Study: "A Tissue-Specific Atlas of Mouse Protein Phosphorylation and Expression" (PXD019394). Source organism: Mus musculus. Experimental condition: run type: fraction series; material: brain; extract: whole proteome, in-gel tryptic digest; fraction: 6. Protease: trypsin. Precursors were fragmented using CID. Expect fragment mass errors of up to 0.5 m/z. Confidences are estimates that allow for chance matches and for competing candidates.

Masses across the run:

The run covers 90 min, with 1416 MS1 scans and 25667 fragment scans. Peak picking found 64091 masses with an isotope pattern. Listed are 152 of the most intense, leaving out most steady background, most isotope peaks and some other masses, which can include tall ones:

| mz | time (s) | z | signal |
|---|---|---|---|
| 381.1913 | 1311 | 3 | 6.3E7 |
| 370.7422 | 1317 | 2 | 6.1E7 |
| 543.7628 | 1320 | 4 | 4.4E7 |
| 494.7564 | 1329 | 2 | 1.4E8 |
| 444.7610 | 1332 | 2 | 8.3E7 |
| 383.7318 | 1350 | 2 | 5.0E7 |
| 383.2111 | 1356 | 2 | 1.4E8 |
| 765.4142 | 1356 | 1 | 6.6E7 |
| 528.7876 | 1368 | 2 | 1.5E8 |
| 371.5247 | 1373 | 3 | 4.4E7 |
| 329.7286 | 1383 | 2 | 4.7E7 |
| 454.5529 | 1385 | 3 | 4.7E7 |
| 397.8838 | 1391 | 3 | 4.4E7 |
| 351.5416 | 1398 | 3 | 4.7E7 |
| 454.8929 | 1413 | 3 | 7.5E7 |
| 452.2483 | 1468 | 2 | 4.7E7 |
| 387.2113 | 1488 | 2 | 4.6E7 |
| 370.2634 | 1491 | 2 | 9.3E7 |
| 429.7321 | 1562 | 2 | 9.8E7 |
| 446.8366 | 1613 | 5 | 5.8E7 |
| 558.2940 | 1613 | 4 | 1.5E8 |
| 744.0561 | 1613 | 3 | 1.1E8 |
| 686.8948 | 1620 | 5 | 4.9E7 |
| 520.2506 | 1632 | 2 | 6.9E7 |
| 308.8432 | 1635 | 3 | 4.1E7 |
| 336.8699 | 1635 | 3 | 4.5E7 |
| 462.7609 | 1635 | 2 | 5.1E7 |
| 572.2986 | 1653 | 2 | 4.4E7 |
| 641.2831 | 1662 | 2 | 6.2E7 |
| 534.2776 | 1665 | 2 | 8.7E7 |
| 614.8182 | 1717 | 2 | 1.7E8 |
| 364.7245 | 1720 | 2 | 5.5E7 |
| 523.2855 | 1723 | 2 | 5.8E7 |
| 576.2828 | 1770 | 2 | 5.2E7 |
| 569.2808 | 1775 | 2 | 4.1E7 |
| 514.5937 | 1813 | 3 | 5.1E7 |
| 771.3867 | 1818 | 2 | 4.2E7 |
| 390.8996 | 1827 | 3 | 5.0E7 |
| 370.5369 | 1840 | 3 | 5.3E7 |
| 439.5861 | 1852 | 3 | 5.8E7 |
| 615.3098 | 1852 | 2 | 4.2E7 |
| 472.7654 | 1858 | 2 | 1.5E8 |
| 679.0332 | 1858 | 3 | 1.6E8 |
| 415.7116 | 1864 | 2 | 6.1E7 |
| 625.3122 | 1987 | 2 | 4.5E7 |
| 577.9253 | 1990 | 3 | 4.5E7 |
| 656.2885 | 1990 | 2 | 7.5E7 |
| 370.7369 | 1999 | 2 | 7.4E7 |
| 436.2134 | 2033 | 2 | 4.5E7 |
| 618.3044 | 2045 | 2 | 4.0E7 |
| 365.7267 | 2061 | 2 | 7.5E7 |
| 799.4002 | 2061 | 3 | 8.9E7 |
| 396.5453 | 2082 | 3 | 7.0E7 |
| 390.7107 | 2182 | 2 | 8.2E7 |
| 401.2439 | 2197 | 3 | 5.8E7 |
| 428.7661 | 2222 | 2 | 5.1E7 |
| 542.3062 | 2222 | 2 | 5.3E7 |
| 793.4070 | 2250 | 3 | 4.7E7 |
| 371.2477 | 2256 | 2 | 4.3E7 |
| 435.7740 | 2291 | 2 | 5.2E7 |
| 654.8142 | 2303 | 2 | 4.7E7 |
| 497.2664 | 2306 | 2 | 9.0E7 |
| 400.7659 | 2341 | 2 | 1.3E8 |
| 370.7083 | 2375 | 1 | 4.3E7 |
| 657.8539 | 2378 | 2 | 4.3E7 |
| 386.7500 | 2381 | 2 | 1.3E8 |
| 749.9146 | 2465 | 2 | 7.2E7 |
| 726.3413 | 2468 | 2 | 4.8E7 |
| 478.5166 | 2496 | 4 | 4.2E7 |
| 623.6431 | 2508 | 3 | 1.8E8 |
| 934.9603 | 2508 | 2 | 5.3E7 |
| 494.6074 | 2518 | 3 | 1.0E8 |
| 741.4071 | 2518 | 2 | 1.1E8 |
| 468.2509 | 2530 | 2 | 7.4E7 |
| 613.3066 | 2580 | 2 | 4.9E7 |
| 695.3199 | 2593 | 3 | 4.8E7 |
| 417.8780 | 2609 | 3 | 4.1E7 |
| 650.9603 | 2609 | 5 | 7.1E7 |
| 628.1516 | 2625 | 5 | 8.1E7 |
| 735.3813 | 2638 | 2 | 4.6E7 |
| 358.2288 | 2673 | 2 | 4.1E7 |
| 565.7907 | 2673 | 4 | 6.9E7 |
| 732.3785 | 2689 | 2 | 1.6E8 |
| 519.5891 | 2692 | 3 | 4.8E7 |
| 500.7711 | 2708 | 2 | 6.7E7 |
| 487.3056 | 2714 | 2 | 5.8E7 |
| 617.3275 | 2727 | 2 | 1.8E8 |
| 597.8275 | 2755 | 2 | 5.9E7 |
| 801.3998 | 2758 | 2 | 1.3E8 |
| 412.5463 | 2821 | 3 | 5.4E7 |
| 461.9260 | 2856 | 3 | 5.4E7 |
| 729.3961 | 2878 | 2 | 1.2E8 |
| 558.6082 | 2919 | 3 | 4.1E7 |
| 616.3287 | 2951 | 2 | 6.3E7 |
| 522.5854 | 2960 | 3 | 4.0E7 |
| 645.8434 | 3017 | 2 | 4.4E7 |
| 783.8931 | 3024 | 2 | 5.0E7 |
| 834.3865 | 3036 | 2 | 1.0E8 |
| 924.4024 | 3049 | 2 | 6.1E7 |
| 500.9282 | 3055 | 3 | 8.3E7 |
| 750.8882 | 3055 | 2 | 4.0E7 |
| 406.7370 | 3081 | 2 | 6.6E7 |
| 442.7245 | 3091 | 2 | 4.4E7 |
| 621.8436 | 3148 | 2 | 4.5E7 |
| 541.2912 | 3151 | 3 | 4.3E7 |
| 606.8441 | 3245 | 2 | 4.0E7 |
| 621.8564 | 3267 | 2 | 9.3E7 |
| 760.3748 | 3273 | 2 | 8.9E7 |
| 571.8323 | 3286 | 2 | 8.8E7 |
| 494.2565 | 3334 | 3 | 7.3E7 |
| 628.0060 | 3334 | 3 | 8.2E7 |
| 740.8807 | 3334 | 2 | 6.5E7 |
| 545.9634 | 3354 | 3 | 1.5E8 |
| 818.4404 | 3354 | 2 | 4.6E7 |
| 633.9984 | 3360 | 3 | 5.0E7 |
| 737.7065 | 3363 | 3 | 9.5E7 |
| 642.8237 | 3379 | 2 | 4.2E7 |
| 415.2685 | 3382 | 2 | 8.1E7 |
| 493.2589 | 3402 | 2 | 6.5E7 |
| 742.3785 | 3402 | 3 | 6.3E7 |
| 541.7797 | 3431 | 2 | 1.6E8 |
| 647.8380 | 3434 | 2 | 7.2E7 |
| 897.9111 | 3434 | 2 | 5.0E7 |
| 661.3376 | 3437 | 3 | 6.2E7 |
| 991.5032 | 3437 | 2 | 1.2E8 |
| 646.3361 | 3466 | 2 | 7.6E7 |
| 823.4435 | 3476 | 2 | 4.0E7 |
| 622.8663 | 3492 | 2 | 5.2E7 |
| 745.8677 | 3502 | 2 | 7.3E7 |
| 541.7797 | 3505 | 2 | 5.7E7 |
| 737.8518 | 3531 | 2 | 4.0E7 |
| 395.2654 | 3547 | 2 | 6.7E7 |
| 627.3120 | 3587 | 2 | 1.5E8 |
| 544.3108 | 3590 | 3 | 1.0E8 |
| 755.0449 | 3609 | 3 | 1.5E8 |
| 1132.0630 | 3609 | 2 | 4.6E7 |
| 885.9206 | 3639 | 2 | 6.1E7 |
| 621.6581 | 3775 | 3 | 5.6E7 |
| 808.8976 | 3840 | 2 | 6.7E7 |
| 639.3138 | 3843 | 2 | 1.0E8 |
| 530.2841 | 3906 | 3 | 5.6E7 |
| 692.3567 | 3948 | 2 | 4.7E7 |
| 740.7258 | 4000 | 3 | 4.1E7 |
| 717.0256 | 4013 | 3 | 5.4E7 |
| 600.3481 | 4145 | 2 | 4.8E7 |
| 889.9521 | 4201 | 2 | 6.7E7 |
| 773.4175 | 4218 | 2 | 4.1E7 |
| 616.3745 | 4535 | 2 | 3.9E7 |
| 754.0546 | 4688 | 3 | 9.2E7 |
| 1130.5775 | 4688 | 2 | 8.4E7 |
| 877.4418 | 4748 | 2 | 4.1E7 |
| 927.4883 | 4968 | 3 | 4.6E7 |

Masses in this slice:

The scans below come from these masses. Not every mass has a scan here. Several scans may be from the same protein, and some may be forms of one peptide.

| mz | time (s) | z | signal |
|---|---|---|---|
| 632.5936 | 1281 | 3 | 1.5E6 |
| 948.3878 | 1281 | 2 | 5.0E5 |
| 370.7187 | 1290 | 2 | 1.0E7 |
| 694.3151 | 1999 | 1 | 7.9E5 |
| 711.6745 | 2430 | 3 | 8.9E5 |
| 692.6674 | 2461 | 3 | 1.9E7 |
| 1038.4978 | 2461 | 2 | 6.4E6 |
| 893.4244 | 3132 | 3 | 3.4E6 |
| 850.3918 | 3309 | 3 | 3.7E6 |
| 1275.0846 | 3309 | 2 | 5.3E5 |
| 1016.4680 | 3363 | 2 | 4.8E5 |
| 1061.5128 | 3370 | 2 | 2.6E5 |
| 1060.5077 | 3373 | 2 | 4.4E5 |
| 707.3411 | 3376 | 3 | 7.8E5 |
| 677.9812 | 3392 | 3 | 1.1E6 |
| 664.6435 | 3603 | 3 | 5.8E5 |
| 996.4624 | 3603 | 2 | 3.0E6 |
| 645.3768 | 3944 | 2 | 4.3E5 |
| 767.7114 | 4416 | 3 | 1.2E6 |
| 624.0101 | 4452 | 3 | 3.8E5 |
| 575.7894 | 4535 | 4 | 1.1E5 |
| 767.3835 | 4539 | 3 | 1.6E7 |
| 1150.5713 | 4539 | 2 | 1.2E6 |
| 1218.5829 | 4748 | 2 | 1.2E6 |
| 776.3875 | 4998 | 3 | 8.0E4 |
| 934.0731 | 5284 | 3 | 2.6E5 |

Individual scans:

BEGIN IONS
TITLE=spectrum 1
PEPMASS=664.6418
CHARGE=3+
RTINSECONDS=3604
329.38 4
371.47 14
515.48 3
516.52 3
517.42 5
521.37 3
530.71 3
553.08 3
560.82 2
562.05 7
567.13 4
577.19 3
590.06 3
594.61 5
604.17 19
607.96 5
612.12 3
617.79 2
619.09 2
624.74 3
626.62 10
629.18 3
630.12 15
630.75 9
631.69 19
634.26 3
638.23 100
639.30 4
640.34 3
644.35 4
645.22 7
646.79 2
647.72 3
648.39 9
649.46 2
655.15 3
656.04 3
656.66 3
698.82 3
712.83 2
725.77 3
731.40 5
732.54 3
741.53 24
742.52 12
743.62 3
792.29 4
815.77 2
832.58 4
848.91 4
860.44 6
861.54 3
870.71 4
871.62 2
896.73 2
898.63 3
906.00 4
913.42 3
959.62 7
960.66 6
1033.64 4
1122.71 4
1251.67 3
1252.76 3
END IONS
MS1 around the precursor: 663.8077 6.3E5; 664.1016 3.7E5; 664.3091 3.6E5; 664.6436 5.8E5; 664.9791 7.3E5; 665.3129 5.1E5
Candidate: LSEC[Carbamidomethyl]LQEVYEPEWPGR
ID confidence: 0.99
From: Myc box-dependent-interacting protein 1 (Bin1, O08539)
Fragment annotation:
- 329.38: y(3)
- 371.47: y(6)++
- 515.48: y(4)
- 517.42: y(8)++
- 567.13: y(9)++
- 626.62: b(10)++
- 631.69: y(10)++
- 644.35: y(5)
- 731.40: b(6)
- 732.54: b(6) iso1
- 741.53: y(6)
- 742.52: y(6) iso1
- 860.44: b(7)
- 861.54: b(7) iso1
- 896.73: y(14)++
- 959.62: b(8)
- 960.66: b(8) iso1
- 1033.64: y(8)
- 1122.71: b(9)
- 1251.67: b(10)
- 1252.76: b(10) iso1

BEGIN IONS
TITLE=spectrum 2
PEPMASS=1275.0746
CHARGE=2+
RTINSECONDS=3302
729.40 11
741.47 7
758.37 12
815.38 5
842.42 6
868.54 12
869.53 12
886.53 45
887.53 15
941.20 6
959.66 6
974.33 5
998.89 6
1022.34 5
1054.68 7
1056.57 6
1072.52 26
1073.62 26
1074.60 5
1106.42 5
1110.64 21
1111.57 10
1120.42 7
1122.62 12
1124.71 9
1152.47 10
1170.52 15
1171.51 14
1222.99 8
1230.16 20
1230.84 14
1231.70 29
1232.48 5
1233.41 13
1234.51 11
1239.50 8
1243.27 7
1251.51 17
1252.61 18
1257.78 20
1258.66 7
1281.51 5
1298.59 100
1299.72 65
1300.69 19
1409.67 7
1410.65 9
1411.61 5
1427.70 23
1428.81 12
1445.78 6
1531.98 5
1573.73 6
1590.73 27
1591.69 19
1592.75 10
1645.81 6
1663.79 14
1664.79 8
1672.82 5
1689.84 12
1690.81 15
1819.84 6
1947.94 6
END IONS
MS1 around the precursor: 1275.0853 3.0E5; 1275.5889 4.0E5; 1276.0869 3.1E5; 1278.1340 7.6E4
Compared with scan 1, this peptide measures about 557.23 Da heavier. The peaks in common include scan 1's b(8), b(9) and b(10). Moved by the same mass: that scan's y(3) to 886.53 (y(8) here), y(4) to 1072.52 (y(9) here), y(6) to 1298.59 (y(11) here), y(8) to 1590.73 (y(13) here).
Candidate: LSEC[Carbamidomethyl]LQEVYEPEWPGRDEANK
ID confidence: 0.90
From: Myc box-dependent-interacting protein 1 (Bin1, O08539)
Fragment annotation:
- 842.42: b(7)-H2O
- 868.54: y(8)-H2O
- 886.53: y(8)
- 887.53: y(8) iso1
- 959.66: b(8)
- 1054.68: y(9)-H2O
- 1072.52: y(9)
- 1110.64: y(18)++
- 1122.62: b(9)
- 1251.51: b(10)
- 1298.59: y(11)
- 1299.72: y(11) iso1
- 1409.67: y(12)-H2O
- 1410.65: y(12)-NH3
- 1411.61: y(12)-NH3 iso1
- 1427.70: y(12)
- 1428.81: y(12) iso1
- 1573.73: y(13)-NH3
- 1590.73: y(13)
- 1591.69: y(13) iso1
- 1645.81: b(13)-H2O
- 1663.79: b(13)
- 1664.79: b(13) iso1
- 1672.82: y(14)-NH3
- 1689.84: y(14)
- 1690.81: y(14) iso1

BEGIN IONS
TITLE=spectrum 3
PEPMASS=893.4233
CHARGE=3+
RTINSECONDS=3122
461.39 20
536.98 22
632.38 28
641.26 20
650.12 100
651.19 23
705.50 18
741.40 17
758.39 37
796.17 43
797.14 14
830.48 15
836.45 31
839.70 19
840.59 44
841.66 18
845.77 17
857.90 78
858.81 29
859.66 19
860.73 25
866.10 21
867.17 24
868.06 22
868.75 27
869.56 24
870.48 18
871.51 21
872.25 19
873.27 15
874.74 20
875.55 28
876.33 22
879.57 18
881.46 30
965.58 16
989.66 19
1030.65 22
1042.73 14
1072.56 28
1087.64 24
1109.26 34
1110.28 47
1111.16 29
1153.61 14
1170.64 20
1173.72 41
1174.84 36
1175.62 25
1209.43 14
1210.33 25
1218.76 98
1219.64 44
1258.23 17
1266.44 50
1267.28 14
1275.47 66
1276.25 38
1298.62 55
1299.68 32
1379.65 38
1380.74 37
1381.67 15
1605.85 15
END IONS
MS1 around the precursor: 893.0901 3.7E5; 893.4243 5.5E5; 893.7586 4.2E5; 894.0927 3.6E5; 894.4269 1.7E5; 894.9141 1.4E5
Candidate: KLSEC[Carbamidomethyl]LQEVYEPEWPGRDEANK via the M+1 peak
ID confidence: 0.85
From: Myc box-dependent-interacting protein 1 (Bin1, O08539)
Fragment annotation:
- 461.39: y(4)
- 536.98: y(9)++
- 650.12: y(11)++
- 705.50: y(12)-H2O++
- 796.17: y(13)++
- 845.77: y(14)++
- 1030.65: y(17)++
- 1042.73: b(17)-H2O++
- 1072.56: y(9)
- 1087.64: b(9)
- 1109.26: b(18)++
- 1110.28: y(18)++
- 1173.72: b(19)++
- 1209.43: b(20)++ or y(20)-H2O++
- 1218.76: y(20)++
- 1266.44: b(21)++
- 1275.47: y(21)++
- 1298.62: y(11)
- 1299.68: y(11) iso1
- 1379.65: b(11)
- 1380.74: b(11) iso1
- 1605.85: b(13)

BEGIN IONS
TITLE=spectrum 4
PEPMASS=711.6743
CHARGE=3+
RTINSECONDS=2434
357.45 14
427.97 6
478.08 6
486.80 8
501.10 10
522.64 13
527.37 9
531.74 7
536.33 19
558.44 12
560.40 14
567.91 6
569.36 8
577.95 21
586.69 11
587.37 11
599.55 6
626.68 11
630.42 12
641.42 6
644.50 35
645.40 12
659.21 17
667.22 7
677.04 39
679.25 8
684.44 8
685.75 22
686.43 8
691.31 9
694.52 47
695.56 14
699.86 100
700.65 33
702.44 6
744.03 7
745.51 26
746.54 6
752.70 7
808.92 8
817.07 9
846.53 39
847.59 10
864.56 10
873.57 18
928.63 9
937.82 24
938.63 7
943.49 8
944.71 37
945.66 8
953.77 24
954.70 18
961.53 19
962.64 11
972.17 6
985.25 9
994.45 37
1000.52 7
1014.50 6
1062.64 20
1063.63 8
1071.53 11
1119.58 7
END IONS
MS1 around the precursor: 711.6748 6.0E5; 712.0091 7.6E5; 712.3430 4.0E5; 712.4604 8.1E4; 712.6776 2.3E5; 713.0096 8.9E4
Candidate: VQAQH[Carbamidomethyl]DYTATDTDELQLK
ID confidence: 0.35
Other candidates: VQAQHD[Carbamidomethyl]YTATDTDELQLK 0.30
From: Myc box-dependent-interacting protein 1 (Bin1, O08539), if the peptide is right
Fragment annotation for the leading candidate:
- 527.37: b(9)-H2O++
- 531.74: y(9)++
- 536.33: b(9)++
- 577.95: b(10)-H2O++
- 630.42: y(5)
- 644.50: b(11)++
- 745.51: y(6)
- 746.54: y(6) iso1
- 752.70: b(13)++
- 817.07: b(14)++
- 846.53: y(7)
- 847.59: y(7) iso1
- 864.56: b(15)-H2O++
- 873.57: b(15)++
- 928.63: b(16)-H2O++
- 937.82: b(16)++
- 943.49: y(8)-H2O
- 953.77: y(16)++
- 961.53: y(8)
- 962.64: y(8) iso1
- 985.25: b(17)-H2O++
- 994.45: b(17)++
- 1000.52: b(8)
- 1062.64: y(9)
- 1063.63: y(9) iso1
- 1071.53: b(9)

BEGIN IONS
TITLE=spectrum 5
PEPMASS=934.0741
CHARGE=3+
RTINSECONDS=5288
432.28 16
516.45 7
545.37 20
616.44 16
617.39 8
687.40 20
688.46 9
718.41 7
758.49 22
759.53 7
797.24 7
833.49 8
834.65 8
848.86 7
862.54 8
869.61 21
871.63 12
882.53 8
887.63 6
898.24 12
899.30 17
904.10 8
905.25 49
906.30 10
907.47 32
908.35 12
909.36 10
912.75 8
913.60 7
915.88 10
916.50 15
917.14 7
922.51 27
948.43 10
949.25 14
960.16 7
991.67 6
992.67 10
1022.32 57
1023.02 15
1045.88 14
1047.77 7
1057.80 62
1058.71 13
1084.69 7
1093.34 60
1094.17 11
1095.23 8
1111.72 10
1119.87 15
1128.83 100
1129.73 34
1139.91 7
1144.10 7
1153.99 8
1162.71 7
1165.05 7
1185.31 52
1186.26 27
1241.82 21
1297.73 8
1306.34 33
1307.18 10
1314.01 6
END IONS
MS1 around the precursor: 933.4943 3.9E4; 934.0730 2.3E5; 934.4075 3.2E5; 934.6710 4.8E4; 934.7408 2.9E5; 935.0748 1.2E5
Candidate: [Acetyl]-M[Oxidation]ELLAAAFSAAC[Carbamidomethyl]AVDHDSSTSESDTR
ID confidence: 0.99
From: Isoform 2 of Ephexin-1 (Ngef, Q8CHT1-2)
Fragment annotation:
- 432.28: b(3)
- 545.37: b(4)
- 616.44: b(5)
- 617.39: b(5) iso1
- 687.40: b(6)
- 688.46: b(6) iso1
- 718.41: y(13)++
- 758.49: b(7)
- 759.53: b(7) iso1
- 869.61: y(16)++
- 882.53: y(8)
- 905.25: y(17)++
- 907.47: b(17)-H2O++
- 916.50: b(17)++
- 948.43: y(18)++
- 960.16: b(18)++
- 992.67: b(9)
- 1022.32: y(19)++
- 1057.80: y(20)++
- 1093.34: y(21)++
- 1128.83: y(22)++
- 1185.31: y(23)++
- 1241.82: y(24)++
- 1306.34: y(25)++

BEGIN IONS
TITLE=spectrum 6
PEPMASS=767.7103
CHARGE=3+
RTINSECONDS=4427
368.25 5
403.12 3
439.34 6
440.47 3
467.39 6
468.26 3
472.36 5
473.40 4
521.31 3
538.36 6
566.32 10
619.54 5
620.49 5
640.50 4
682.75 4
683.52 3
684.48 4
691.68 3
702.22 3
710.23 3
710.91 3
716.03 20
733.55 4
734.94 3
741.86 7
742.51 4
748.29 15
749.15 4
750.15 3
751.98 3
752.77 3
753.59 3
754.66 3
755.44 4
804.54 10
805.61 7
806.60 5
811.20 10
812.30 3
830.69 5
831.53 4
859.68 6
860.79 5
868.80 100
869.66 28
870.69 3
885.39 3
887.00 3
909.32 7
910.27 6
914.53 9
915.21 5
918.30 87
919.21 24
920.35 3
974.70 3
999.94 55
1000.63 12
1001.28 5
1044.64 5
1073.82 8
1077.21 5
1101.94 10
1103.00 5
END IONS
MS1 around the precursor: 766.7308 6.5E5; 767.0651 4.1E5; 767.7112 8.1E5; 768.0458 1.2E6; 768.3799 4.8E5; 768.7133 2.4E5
Candidate: VGFYVNTFQSIAGLEEN[Deamidated]FHK
ID confidence: 0.35
Other candidates: VGFYVN[Deamidated]TFQSIAGLEENFHK 0.10; VGFYVNTFQ[Deamidated]SIAGLEENFHK 0.10
From: Myc box-dependent-interacting protein 1 (Bin1, O08539), if the peptide is right
Fragment annotation for the leading candidate:
- 467.39: b(4)
- 566.32: b(5)
- 716.03: y(18)+++
- 804.54: y(6)
- 868.80: y(15)++
- 918.30: y(16)++
- 974.70: y(8)
- 999.94: y(17)++
- 1000.63: b(18)-H2O++
- 1101.94: y(19)++

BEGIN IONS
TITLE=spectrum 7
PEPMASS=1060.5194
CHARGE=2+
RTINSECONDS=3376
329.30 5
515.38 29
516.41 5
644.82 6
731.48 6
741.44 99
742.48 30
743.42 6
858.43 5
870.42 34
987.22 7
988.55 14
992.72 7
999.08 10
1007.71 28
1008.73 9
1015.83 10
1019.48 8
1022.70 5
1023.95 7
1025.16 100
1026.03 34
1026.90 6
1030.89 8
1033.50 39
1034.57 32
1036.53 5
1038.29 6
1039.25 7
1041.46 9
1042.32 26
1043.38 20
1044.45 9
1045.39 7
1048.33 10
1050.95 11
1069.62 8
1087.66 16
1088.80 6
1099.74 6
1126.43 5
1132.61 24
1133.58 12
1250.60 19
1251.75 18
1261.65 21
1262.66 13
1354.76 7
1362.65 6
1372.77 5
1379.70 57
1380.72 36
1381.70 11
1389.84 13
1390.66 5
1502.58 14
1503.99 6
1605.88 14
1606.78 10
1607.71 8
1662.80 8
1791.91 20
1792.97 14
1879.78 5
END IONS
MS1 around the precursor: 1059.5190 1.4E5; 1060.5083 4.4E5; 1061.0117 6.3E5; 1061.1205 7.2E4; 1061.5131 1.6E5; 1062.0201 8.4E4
Compared with scan 1, the neutral mass is about 128.12 Da heavier. The peaks in common include that scan's y(4), y(6) and y(8). Moved by the same mass: that scan's b(7) to 988.55 (b(8) here), b(8) to 1087.66 (b(9) here), b(9) to 1250.60 (b(10) here), b(10) to 1379.70 (b(11) here).
Candidate: KLSEC[Carbamidomethyl]LQEVYEPEWPGR
ID confidence: 0.90
From: Myc box-dependent-interacting protein 1 (Bin1, O08539)
Fragment annotation:
- 515.38: y(4)
- 516.41: y(4) iso1
- 731.48: b(6)
- 741.44: y(6)
- 742.48: y(6) iso1
- 870.42: y(7)
- 988.55: b(8)
- 1033.50: y(8)
- 1034.57: y(8) iso1
- 1069.62: b(9)-H2O
- 1087.66: b(9)
- 1088.80: b(9) iso1
- 1132.61: y(9)
- 1133.58: y(9) iso1
- 1250.60: b(10)
- 1251.75: b(10) iso1
- 1261.65: y(10)
- 1262.66: y(10) iso1
- 1362.65: b(11)-NH3
- 1372.77: y(11)-NH3
- 1379.70: b(11)
- 1380.72: b(11) iso1
- 1389.84: y(11)
- 1390.66: y(11) iso1
- 1605.88: b(13)
- 1606.78: b(13) iso1
- 1662.80: y(13)
- 1791.91: y(14) or b(14)

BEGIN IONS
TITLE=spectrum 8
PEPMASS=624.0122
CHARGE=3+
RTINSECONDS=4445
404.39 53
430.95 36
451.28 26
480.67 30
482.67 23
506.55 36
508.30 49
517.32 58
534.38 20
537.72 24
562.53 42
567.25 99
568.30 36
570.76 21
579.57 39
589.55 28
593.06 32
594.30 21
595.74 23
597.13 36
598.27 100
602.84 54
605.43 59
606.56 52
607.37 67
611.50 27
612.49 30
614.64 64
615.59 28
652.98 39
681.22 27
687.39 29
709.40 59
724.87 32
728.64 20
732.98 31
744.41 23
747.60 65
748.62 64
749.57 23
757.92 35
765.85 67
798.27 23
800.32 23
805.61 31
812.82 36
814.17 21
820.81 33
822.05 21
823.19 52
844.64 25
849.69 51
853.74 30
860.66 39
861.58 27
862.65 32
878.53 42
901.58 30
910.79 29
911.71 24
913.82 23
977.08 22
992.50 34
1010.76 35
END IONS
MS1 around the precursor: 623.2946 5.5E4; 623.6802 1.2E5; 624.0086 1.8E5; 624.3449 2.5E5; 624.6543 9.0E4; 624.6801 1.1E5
Candidate: VQLLLN[Deamidated]GGDVLETLQEK
ID confidence: 0.65
Other candidates: VQ[Deamidated]LLLNGGDVLETLQEK 0.05
From: Glutamate--cysteine ligase catalytic subunit (Gclc, P97494), if the peptide is right
Fragment annotation for the leading candidate:
- 404.39: y(3)
- 480.67: y(8)++
- 517.32: y(4)
- 562.53: b(11)++
- 747.60: y(6)
- 765.85: y(14)++
- 798.27: b(15)++
- 853.74: b(16)-H2O++
- 860.66: y(7)
- 861.58: y(7) iso1
- 862.65: b(16)++
- 1010.76: b(10)

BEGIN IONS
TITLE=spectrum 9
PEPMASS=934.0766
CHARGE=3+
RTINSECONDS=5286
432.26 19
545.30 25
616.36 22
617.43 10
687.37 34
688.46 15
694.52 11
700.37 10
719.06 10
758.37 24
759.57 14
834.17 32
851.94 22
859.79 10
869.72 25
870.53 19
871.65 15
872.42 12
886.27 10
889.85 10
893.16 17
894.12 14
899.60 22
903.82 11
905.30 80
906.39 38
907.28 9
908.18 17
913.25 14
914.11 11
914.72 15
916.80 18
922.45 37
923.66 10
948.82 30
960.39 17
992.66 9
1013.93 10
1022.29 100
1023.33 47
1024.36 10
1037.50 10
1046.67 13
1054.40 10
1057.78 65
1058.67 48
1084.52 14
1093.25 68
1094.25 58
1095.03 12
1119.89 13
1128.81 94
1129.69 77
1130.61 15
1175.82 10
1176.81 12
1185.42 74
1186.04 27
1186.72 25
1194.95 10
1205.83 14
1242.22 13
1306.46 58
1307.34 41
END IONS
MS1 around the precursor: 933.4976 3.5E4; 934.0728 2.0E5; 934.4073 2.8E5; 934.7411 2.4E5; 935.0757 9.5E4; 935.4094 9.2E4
The same precursor as scan 5 and at about the same time. The peaks in common include scan 5's y(16)++, y(17)++, y(19)++, y(20)++, y(21)++, y(22)++, y(23)++ and y(25)++.
Candidate: [Acetyl]-M[Oxidation]ELLAAAFSAAC[Carbamidomethyl]AVDHDSSTSESDTR
ID confidence: 0.99
From: Isoform 2 of Ephexin-1 (Ngef, Q8CHT1-2)
Fragment annotation:
- 432.26: b(3)
- 545.30: b(4)
- 616.36: b(5)
- 617.43: b(5) iso1
- 687.37: b(6)
- 688.46: b(6) iso1
- 758.37: b(7)
- 759.57: b(7) iso1
- 834.17: y(15)++
- 869.72: y(16)++
- 905.30: y(17)++
- 1022.29: y(19)++
- 1057.78: y(20)++
- 1084.52: y(10)
- 1093.25: y(21)++
- 1128.81: y(22)++
- 1185.42: y(23)++
- 1205.83: b(23)++
- 1306.46: y(25)++

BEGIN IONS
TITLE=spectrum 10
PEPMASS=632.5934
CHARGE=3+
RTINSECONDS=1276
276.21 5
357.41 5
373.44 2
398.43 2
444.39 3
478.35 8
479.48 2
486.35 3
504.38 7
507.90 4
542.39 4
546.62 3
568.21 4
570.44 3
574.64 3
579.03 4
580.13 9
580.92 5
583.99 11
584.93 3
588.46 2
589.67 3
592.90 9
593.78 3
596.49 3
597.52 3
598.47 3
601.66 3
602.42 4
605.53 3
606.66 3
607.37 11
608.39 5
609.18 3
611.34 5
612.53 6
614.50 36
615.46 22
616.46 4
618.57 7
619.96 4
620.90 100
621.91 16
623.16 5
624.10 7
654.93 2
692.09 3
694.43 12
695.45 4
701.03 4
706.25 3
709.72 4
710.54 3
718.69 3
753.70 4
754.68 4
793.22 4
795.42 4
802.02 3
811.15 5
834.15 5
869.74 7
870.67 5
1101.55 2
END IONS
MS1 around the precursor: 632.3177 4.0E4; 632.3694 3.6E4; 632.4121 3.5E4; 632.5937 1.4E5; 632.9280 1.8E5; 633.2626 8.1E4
Candidate: SAAC[Carbamidomethyl]AVDHDSSTSESDTR
ID confidence: 0.99
From: Isoform 2 of Ephexin-1 (Ngef, Q8CHT1-2)
Fragment annotation:
- 276.21: y(2)
- 478.35: y(4)
- 479.48: y(4) iso1
- 507.90: b(10)++
- 580.13: y(16)+++
- 592.90: b(12)-H2O++
- 607.37: y(5)
- 608.39: y(5) iso1
- 611.34: y(11)++
- 694.43: y(6)
- 695.45: y(6) iso1
- 795.42: y(7)
- 1101.55: b(11)

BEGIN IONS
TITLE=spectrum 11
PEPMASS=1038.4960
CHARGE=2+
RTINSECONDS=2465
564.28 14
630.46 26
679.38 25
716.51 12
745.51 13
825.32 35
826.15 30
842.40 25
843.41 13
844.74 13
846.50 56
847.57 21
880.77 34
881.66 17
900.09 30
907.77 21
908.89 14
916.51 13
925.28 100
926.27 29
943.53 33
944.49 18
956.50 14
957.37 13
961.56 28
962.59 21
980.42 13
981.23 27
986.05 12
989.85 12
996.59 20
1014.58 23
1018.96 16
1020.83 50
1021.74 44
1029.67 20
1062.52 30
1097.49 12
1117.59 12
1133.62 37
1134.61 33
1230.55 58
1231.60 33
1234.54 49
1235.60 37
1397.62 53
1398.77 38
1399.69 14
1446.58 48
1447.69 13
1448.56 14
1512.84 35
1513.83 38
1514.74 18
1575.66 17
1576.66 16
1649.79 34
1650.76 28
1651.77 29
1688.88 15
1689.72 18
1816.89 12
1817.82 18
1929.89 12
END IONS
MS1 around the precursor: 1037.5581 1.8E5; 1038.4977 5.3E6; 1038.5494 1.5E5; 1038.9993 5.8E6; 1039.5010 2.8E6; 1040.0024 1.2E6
Candidate: VQAQHDYTATDTDELQLK
ID confidence: 0.99
From: Myc box-dependent-interacting protein 1 (Bin1, O08539)
Fragment annotation:
- 564.28: b(5)
- 630.46: y(5)
- 679.38: b(6)
- 745.51: y(6)
- 825.32: y(14)++ or b(7)-NH3
- 842.40: b(7)
- 843.41: b(7) iso1
- 846.50: y(7)
- 847.57: y(7) iso1
- 925.28: y(16)++ or b(8)-H2O
- 943.53: b(8)
- 961.56: y(8)
- 962.59: y(8) iso1
- 996.59: b(9)-H2O
- 1014.58: b(9)
- 1029.67: p-H2O++
- 1062.52: y(9)
- 1097.49: b(10)-H2O
- 1133.62: y(10)
- 1134.61: y(10) iso1
- 1230.55: b(11)
- 1231.60: b(11) iso1
- 1234.54: y(11)
- 1235.60: y(11) iso1
- 1397.62: y(12)
- 1398.77: y(12) iso1
- 1446.58: b(13)
- 1447.69: b(13) iso1
- 1512.84: y(13)
- 1513.83: y(13) iso1
- 1575.66: b(14)
- 1576.66: b(14) iso1
- 1649.79: y(14)
- 1650.76: y(14) iso1
- 1688.88: b(15)
- 1689.72: b(15) iso1
- 1816.89: b(16)
- 1929.89: b(17)

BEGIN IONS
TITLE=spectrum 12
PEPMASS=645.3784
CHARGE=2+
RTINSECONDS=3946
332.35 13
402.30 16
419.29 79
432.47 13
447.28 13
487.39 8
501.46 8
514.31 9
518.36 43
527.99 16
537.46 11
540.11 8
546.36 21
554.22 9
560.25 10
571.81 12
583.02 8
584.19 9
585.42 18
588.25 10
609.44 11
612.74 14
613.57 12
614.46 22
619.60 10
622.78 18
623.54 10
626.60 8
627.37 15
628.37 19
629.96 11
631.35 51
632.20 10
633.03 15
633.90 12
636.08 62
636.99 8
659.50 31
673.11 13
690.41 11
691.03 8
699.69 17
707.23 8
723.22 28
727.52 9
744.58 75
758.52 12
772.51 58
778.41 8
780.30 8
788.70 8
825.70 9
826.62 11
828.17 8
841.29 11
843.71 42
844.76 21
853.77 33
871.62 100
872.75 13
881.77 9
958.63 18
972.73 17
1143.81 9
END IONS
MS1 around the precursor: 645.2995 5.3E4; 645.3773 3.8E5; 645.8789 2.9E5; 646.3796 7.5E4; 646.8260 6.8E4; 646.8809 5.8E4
Candidate: LGFEVILVSANK
ID confidence: 0.99
From: SEC14 domain and spectrin repeat-containing protein 1 (Sestd1, Q80UK0)
Fragment annotation:
- 332.35: y(3)
- 402.30: y(4)-NH3
- 419.29: y(4)
- 447.28: b(4)
- 518.36: y(5)
- 546.36: b(5)
- 614.46: y(6)-NH3
- 631.35: y(6)
- 632.20: y(6) iso1
- 636.08: p-H2O++
- 659.50: b(6)
- 727.52: y(7)-NH3
- 744.58: y(7)
- 772.51: b(7)
- 843.71: y(8)
- 844.76: y(8) iso1
- 871.62: b(8)
- 872.75: b(8) iso1
- 958.63: b(9)
- 972.73: y(9)
- 1143.81: b(11)

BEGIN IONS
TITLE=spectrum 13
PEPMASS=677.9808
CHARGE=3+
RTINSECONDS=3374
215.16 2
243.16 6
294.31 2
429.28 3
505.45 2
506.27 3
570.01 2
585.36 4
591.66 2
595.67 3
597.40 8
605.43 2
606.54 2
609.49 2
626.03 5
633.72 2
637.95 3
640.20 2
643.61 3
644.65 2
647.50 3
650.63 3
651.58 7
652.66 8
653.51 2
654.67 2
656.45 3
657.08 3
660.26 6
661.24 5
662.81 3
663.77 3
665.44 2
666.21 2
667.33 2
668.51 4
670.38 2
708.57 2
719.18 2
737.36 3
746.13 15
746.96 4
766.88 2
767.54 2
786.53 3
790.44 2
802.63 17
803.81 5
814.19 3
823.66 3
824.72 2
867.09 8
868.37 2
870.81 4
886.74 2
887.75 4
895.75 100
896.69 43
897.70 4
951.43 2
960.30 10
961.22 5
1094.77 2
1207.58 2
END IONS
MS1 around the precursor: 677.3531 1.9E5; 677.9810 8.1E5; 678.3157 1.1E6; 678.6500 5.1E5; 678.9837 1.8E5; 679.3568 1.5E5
Candidate: IEWLESHQDADIED[Carbamidomethyl]FK
ID confidence: 0.35
Other candidates: IEWLESHQDADIE[Carbamidomethyl]DFK 0.25; IEWLE[Carbamidomethyl]SHQDADIEDFK 0.10; IEWLESH[Carbamidomethyl]QDADIEDFK 0.05
From: Endoplasmic reticulum chaperone BiP (Hspa5, P20029), if the peptide is right
Fragment annotation for the leading candidate:
- 294.31: y(2)
- 429.28: b(3)
- 505.45: y(8)++
- 595.67: y(4)
- 637.95: y(10)++
- 708.57: y(5)
- 746.13: y(12)++
- 802.63: y(13)++
- 823.66: y(6)
- 824.72: y(6) iso1
- 895.75: y(14)++ or b(7)
- 960.30: y(15)++

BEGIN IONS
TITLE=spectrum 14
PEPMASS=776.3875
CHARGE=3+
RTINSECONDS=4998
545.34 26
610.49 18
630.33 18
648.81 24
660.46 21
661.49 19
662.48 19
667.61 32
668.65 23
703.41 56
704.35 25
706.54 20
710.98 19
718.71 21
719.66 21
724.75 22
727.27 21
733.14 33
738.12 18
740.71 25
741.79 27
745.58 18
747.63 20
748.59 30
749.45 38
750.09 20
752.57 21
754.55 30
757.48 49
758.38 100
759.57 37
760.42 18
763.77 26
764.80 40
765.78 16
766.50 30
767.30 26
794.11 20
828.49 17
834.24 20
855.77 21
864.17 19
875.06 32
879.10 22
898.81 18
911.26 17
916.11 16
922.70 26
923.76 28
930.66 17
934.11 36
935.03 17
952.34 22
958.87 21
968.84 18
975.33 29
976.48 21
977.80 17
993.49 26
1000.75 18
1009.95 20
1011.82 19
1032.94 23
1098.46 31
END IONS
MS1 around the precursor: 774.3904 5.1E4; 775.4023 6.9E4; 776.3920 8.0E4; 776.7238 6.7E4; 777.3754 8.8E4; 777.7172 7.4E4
Candidate: unassigned

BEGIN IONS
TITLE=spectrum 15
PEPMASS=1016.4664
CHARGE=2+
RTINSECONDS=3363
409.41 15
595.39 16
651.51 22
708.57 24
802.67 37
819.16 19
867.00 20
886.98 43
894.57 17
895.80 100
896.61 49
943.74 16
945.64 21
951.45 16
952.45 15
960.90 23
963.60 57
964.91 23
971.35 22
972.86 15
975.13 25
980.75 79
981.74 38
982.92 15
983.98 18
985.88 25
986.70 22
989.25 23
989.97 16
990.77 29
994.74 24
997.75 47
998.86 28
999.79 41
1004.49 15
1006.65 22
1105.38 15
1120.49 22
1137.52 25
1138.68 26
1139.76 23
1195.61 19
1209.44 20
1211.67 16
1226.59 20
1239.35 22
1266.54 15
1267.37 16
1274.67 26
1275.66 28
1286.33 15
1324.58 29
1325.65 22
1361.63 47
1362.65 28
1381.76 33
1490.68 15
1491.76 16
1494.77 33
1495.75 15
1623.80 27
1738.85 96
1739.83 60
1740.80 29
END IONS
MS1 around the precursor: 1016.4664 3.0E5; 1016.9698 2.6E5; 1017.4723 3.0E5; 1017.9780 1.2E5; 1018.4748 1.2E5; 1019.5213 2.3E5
Candidate: IEWLESHQDAD[Carbamidomethyl]IEDFK
ID confidence: 0.20
Other candidates: IEWLESH[Carbamidomethyl]QDADIEDFK 0.15; IEWLESHQD[Carbamidomethyl]ADIEDFK 0.15; IEWLESHQDADIE[Carbamidomethyl]DFK 0.15
From: Endoplasmic reticulum chaperone BiP (Hspa5, P20029), if the peptide is right
Fragment annotation for the leading candidate:
- 409.41: y(3)
- 651.51: y(5)
- 802.67: y(13)++
- 894.57: y(7)
- 895.80: y(14)++
- 943.74: b(15)++
- 1120.49: b(9)-H2O or y(9)-NH3
- 1137.52: y(9)
- 1138.68: b(9)
- 1139.76: b(9) iso1
- 1274.67: y(10)
- 1361.63: y(11)
- 1362.65: y(11) iso1
- 1381.76: b(11)
- 1490.68: y(12)
- 1491.76: y(12) iso1
- 1494.77: b(12)
- 1495.75: b(12) iso1
- 1623.80: b(13)
- 1738.85: b(14)
- 1739.83: b(14) iso1

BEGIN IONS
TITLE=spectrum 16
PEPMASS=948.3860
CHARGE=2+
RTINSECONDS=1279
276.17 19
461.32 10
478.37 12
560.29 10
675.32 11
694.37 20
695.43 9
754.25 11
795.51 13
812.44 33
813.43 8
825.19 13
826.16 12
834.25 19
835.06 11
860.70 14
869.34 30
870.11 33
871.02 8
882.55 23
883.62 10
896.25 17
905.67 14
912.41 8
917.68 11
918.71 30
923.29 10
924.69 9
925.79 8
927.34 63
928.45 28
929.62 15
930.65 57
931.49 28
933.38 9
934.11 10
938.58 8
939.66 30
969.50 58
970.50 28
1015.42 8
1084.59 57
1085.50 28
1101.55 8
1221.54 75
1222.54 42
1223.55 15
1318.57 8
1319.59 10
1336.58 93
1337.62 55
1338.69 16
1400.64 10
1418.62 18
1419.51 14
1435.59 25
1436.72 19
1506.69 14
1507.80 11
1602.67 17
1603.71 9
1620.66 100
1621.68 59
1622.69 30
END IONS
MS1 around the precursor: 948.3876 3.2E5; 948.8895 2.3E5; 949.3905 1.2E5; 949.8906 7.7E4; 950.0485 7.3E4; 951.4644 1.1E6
The same neutral mass as scan 10, in a different charge state and at about the same time. Recurring here: scan 10's b(11), y(2), y(4), y(6) and y(7).
Candidate: SAAC[Carbamidomethyl]AVDHDSSTSESDTR
ID confidence: 0.99
From: Isoform 2 of Ephexin-1 (Ngef, Q8CHT1-2)
Fragment annotation:
- 276.17: y(2)
- 461.32: b(5)
- 478.37: y(4)
- 560.29: b(6)
- 675.32: b(7)
- 694.37: y(6)
- 695.43: y(6) iso1
- 795.51: y(7)
- 812.44: b(8)
- 813.43: b(8) iso1
- 869.34: y(16)++
- 882.55: y(8)
- 883.62: y(8) iso1
- 927.34: b(9)
- 928.45: b(9) iso1
- 939.66: p-H2O++
- 969.50: y(9)
- 970.50: y(9) iso1
- 1084.59: y(10)
- 1085.50: y(10) iso1
- 1101.55: b(11)
- 1221.54: y(11)
- 1222.54: y(11) iso1
- 1318.57: y(12)-H2O
- 1319.59: y(12)-NH3
- 1336.58: y(12)
- 1337.62: y(12) iso1
- 1400.64: b(14)-H2O
- 1418.62: b(14)
- 1419.51: b(14) iso1
- 1435.59: y(13)
- 1436.72: y(13) iso1
- 1506.69: y(14)
- 1507.80: y(14) iso1
- 1602.67: b(16)-H2O
- 1603.71: b(16)-H2O iso1
- 1620.66: b(16)
- 1621.68: b(16) iso1

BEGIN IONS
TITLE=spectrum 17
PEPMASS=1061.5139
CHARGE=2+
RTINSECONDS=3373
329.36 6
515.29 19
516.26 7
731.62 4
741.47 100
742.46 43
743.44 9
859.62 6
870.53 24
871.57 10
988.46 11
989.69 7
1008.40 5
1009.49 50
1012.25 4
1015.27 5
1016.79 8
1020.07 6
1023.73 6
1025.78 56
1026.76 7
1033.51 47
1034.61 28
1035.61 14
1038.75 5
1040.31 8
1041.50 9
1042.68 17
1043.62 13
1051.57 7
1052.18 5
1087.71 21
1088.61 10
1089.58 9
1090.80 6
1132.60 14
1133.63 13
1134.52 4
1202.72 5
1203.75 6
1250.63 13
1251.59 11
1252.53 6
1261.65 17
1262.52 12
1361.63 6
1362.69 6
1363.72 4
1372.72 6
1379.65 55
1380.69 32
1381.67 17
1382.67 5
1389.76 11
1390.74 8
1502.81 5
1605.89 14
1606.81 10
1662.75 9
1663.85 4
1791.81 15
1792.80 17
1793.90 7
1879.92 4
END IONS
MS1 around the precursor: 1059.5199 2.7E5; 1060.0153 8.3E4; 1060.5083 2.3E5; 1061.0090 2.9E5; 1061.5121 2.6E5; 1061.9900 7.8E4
Candidate: KLSEC[Carbamidomethyl]LQEVYEPEWPGR via the M+2 peak
ID confidence: 0.99
From: Myc box-dependent-interacting protein 1 (Bin1, O08539)
Fragment annotation:
- 515.29: y(4)
- 516.26: y(4) iso1
- 741.47: y(6)
- 742.46: y(6) iso1
- 859.62: b(7)
- 870.53: y(7)
- 871.57: y(7) iso1
- 988.46: b(8)
- 1033.51: y(8)
- 1034.61: y(8) iso1
- 1051.57: p-H2O++
- 1087.71: b(9)
- 1088.61: b(9) iso1
- 1132.60: y(9)
- 1133.63: y(9) iso1
- 1250.63: b(10)
- 1251.59: b(10) iso1
- 1261.65: y(10)
- 1262.52: y(10) iso1
- 1361.63: b(11)-H2O
- 1362.69: b(11)-NH3
- 1363.72: b(11)-NH3 iso1
- 1372.72: y(11)-NH3
- 1379.65: b(11)
- 1380.69: b(11) iso1
- 1389.76: y(11)
- 1390.74: y(11) iso1
- 1502.81: y(12)
- 1605.89: b(13)
- 1606.81: b(13) iso1
- 1662.75: y(13)
- 1663.85: y(13) iso1
- 1791.81: y(14)
- 1792.80: y(14) iso1

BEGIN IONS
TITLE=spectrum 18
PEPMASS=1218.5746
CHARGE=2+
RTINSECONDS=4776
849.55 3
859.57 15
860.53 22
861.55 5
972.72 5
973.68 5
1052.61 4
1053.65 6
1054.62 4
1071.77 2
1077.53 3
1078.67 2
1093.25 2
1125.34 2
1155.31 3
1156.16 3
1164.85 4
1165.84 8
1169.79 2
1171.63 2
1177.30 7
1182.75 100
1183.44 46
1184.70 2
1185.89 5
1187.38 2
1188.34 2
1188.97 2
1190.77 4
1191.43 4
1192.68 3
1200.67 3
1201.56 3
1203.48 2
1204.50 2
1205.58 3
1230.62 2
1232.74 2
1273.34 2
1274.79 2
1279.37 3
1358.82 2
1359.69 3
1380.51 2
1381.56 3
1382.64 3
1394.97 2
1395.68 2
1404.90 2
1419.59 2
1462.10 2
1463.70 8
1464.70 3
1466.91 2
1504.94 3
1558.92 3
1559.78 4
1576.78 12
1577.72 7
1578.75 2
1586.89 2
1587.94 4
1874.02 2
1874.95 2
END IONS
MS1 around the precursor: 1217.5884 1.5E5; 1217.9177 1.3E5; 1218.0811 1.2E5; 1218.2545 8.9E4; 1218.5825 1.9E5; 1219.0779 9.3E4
Candidate: VFEEMNVDLQEELPSLWNSR via the M+1 peak
ID confidence: 0.40
Other candidates: VFEEMNVDLQEELPSLWN[Deamidated]SR 0.40
From: Myc box-dependent-interacting protein 1 (Bin1, O08539), if the peptide is right
Fragment annotation for the leading candidate:
- 849.55: b(7)
- 859.57: y(7)
- 972.72: y(8)
- 1077.53: b(9)
- 1078.67: b(9) iso1
- 1205.58: b(10)
- 1358.82: y(11)
- 1463.70: b(12)
- 1464.70: b(12) iso1
- 1558.92: b(13)-H2O
- 1559.78: b(13)-NH3
- 1576.78: b(13)
- 1577.72: b(13) iso1
- 1874.02: b(16)
- 1874.95: b(16) iso1

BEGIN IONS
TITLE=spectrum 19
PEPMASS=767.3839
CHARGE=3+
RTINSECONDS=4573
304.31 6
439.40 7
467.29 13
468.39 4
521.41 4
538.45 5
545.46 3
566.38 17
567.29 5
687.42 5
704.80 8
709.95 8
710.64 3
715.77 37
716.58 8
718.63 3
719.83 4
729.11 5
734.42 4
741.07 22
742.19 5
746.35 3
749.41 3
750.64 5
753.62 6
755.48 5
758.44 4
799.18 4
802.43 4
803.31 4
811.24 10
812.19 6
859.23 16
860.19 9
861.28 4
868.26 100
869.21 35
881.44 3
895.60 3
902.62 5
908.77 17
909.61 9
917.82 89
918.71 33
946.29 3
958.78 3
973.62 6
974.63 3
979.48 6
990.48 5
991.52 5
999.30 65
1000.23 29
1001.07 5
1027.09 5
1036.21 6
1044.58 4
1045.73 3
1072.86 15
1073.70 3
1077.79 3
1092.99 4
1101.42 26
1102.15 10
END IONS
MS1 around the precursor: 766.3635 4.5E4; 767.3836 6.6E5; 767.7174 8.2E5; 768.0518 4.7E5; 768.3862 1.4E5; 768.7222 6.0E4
Candidate: VGFYVNTFQSIAGLEENFHK
ID confidence: 0.99
From: Myc box-dependent-interacting protein 1 (Bin1, O08539)
Fragment annotation:
- 304.31: b(3)
- 467.29: b(4)
- 468.39: b(4) iso1
- 545.46: y(4)
- 566.38: b(5)
- 567.29: b(5) iso1
- 715.77: y(18)+++
- 811.24: y(14)++
- 859.23: y(15)-H2O++
- 868.26: y(15)++
- 908.77: y(16)-H2O++
- 917.82: y(16)++
- 973.62: y(8)
- 974.63: y(8) iso1
- 999.30: y(17)++
- 1044.58: y(9)
- 1045.73: y(9) iso1
- 1072.86: y(18)++
- 1077.79: b(19)++
- 1101.42: y(19)++

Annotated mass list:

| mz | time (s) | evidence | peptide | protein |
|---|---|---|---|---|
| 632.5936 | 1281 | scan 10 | SAAC[Carbamidomethyl]AVDHDSSTSESDTR | Ngef |
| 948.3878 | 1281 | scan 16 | SAAC[Carbamidomethyl]AVDHDSSTSESDTR | Ngef |
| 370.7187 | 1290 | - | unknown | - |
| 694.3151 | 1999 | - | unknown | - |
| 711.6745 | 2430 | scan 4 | VQAQH[Carbamidomethyl]DYTATDTDELQLK (only a guess) | Bin1, if the peptide is right |
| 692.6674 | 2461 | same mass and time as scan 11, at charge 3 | VQAQHDYTATDTDELQLK | Bin1 |
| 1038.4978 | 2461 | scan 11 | VQAQHDYTATDTDELQLK | Bin1 |
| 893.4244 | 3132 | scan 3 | KLSEC[Carbamidomethyl]LQEVYEPEWPGRDEANK via the M+1 peak | Bin1 |
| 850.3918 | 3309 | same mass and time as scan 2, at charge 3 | LSEC[Carbamidomethyl]LQEVYEPEWPGRDEANK | Bin1 |
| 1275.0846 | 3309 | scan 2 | LSEC[Carbamidomethyl]LQEVYEPEWPGRDEANK | Bin1 |
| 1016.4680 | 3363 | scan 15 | IEWLESHQDAD[Carbamidomethyl]IEDFK (only a guess) | Hspa5, if the peptide is right |
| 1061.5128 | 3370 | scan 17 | KLSEC[Carbamidomethyl]LQEVYEPEWPGR via the M+2 peak | Bin1 |
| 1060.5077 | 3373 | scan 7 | KLSEC[Carbamidomethyl]LQEVYEPEWPGR | Bin1 |
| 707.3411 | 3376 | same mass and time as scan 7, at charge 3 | KLSEC[Carbamidomethyl]LQEVYEPEWPGR | Bin1 |
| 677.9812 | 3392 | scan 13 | IEWLESHQDADIED[Carbamidomethyl]FK (only a guess) | Hspa5, if the peptide is right |
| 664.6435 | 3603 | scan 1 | LSEC[Carbamidomethyl]LQEVYEPEWPGR | Bin1 |
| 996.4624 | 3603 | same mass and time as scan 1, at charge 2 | LSEC[Carbamidomethyl]LQEVYEPEWPGR | Bin1 |
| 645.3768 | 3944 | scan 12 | LGFEVILVSANK | Sestd1 |
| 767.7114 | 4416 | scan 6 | VGFYVNTFQSIAGLEEN[Deamidated]FHK (only a guess) | Bin1, if the peptide is right |
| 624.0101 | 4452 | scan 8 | VQLLLN[Deamidated]GGDVLETLQEK (uncertain) | Gclc, if the peptide is right |
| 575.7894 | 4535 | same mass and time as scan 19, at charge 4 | VGFYVNTFQSIAGLEENFHK | Bin1 |
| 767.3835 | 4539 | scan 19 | VGFYVNTFQSIAGLEENFHK | Bin1 |
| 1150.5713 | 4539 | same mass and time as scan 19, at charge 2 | VGFYVNTFQSIAGLEENFHK | Bin1 |
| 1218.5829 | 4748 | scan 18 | VFEEMNVDLQEELPSLWNSR via the M+1 peak (only a guess) | Bin1, if the peptide is right |
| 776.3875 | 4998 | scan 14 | unknown | - |
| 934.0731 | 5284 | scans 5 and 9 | [Acetyl]-M[Oxidation]ELLAAAFSAAC[Carbamidomethyl]AVDHDSSTSESDTR | Ngef |

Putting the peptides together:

- Scans 1, 2, 3, 7, 11, 17 and 19: 6 peptides of Myc box-dependent-interacting protein 1 (Bin1, O08539). These scans cover residues 81-102, 235-254 and 520-537 of its 588 residues. Scans 4, 6 and 18 may belong here too.
- Scans 5, 9, 10 and 16: 2 peptides of Isoform 2 of Ephexin-1 (Ngef, Q8CHT1-2). These scans cover residues 1-26 of its 620 residues.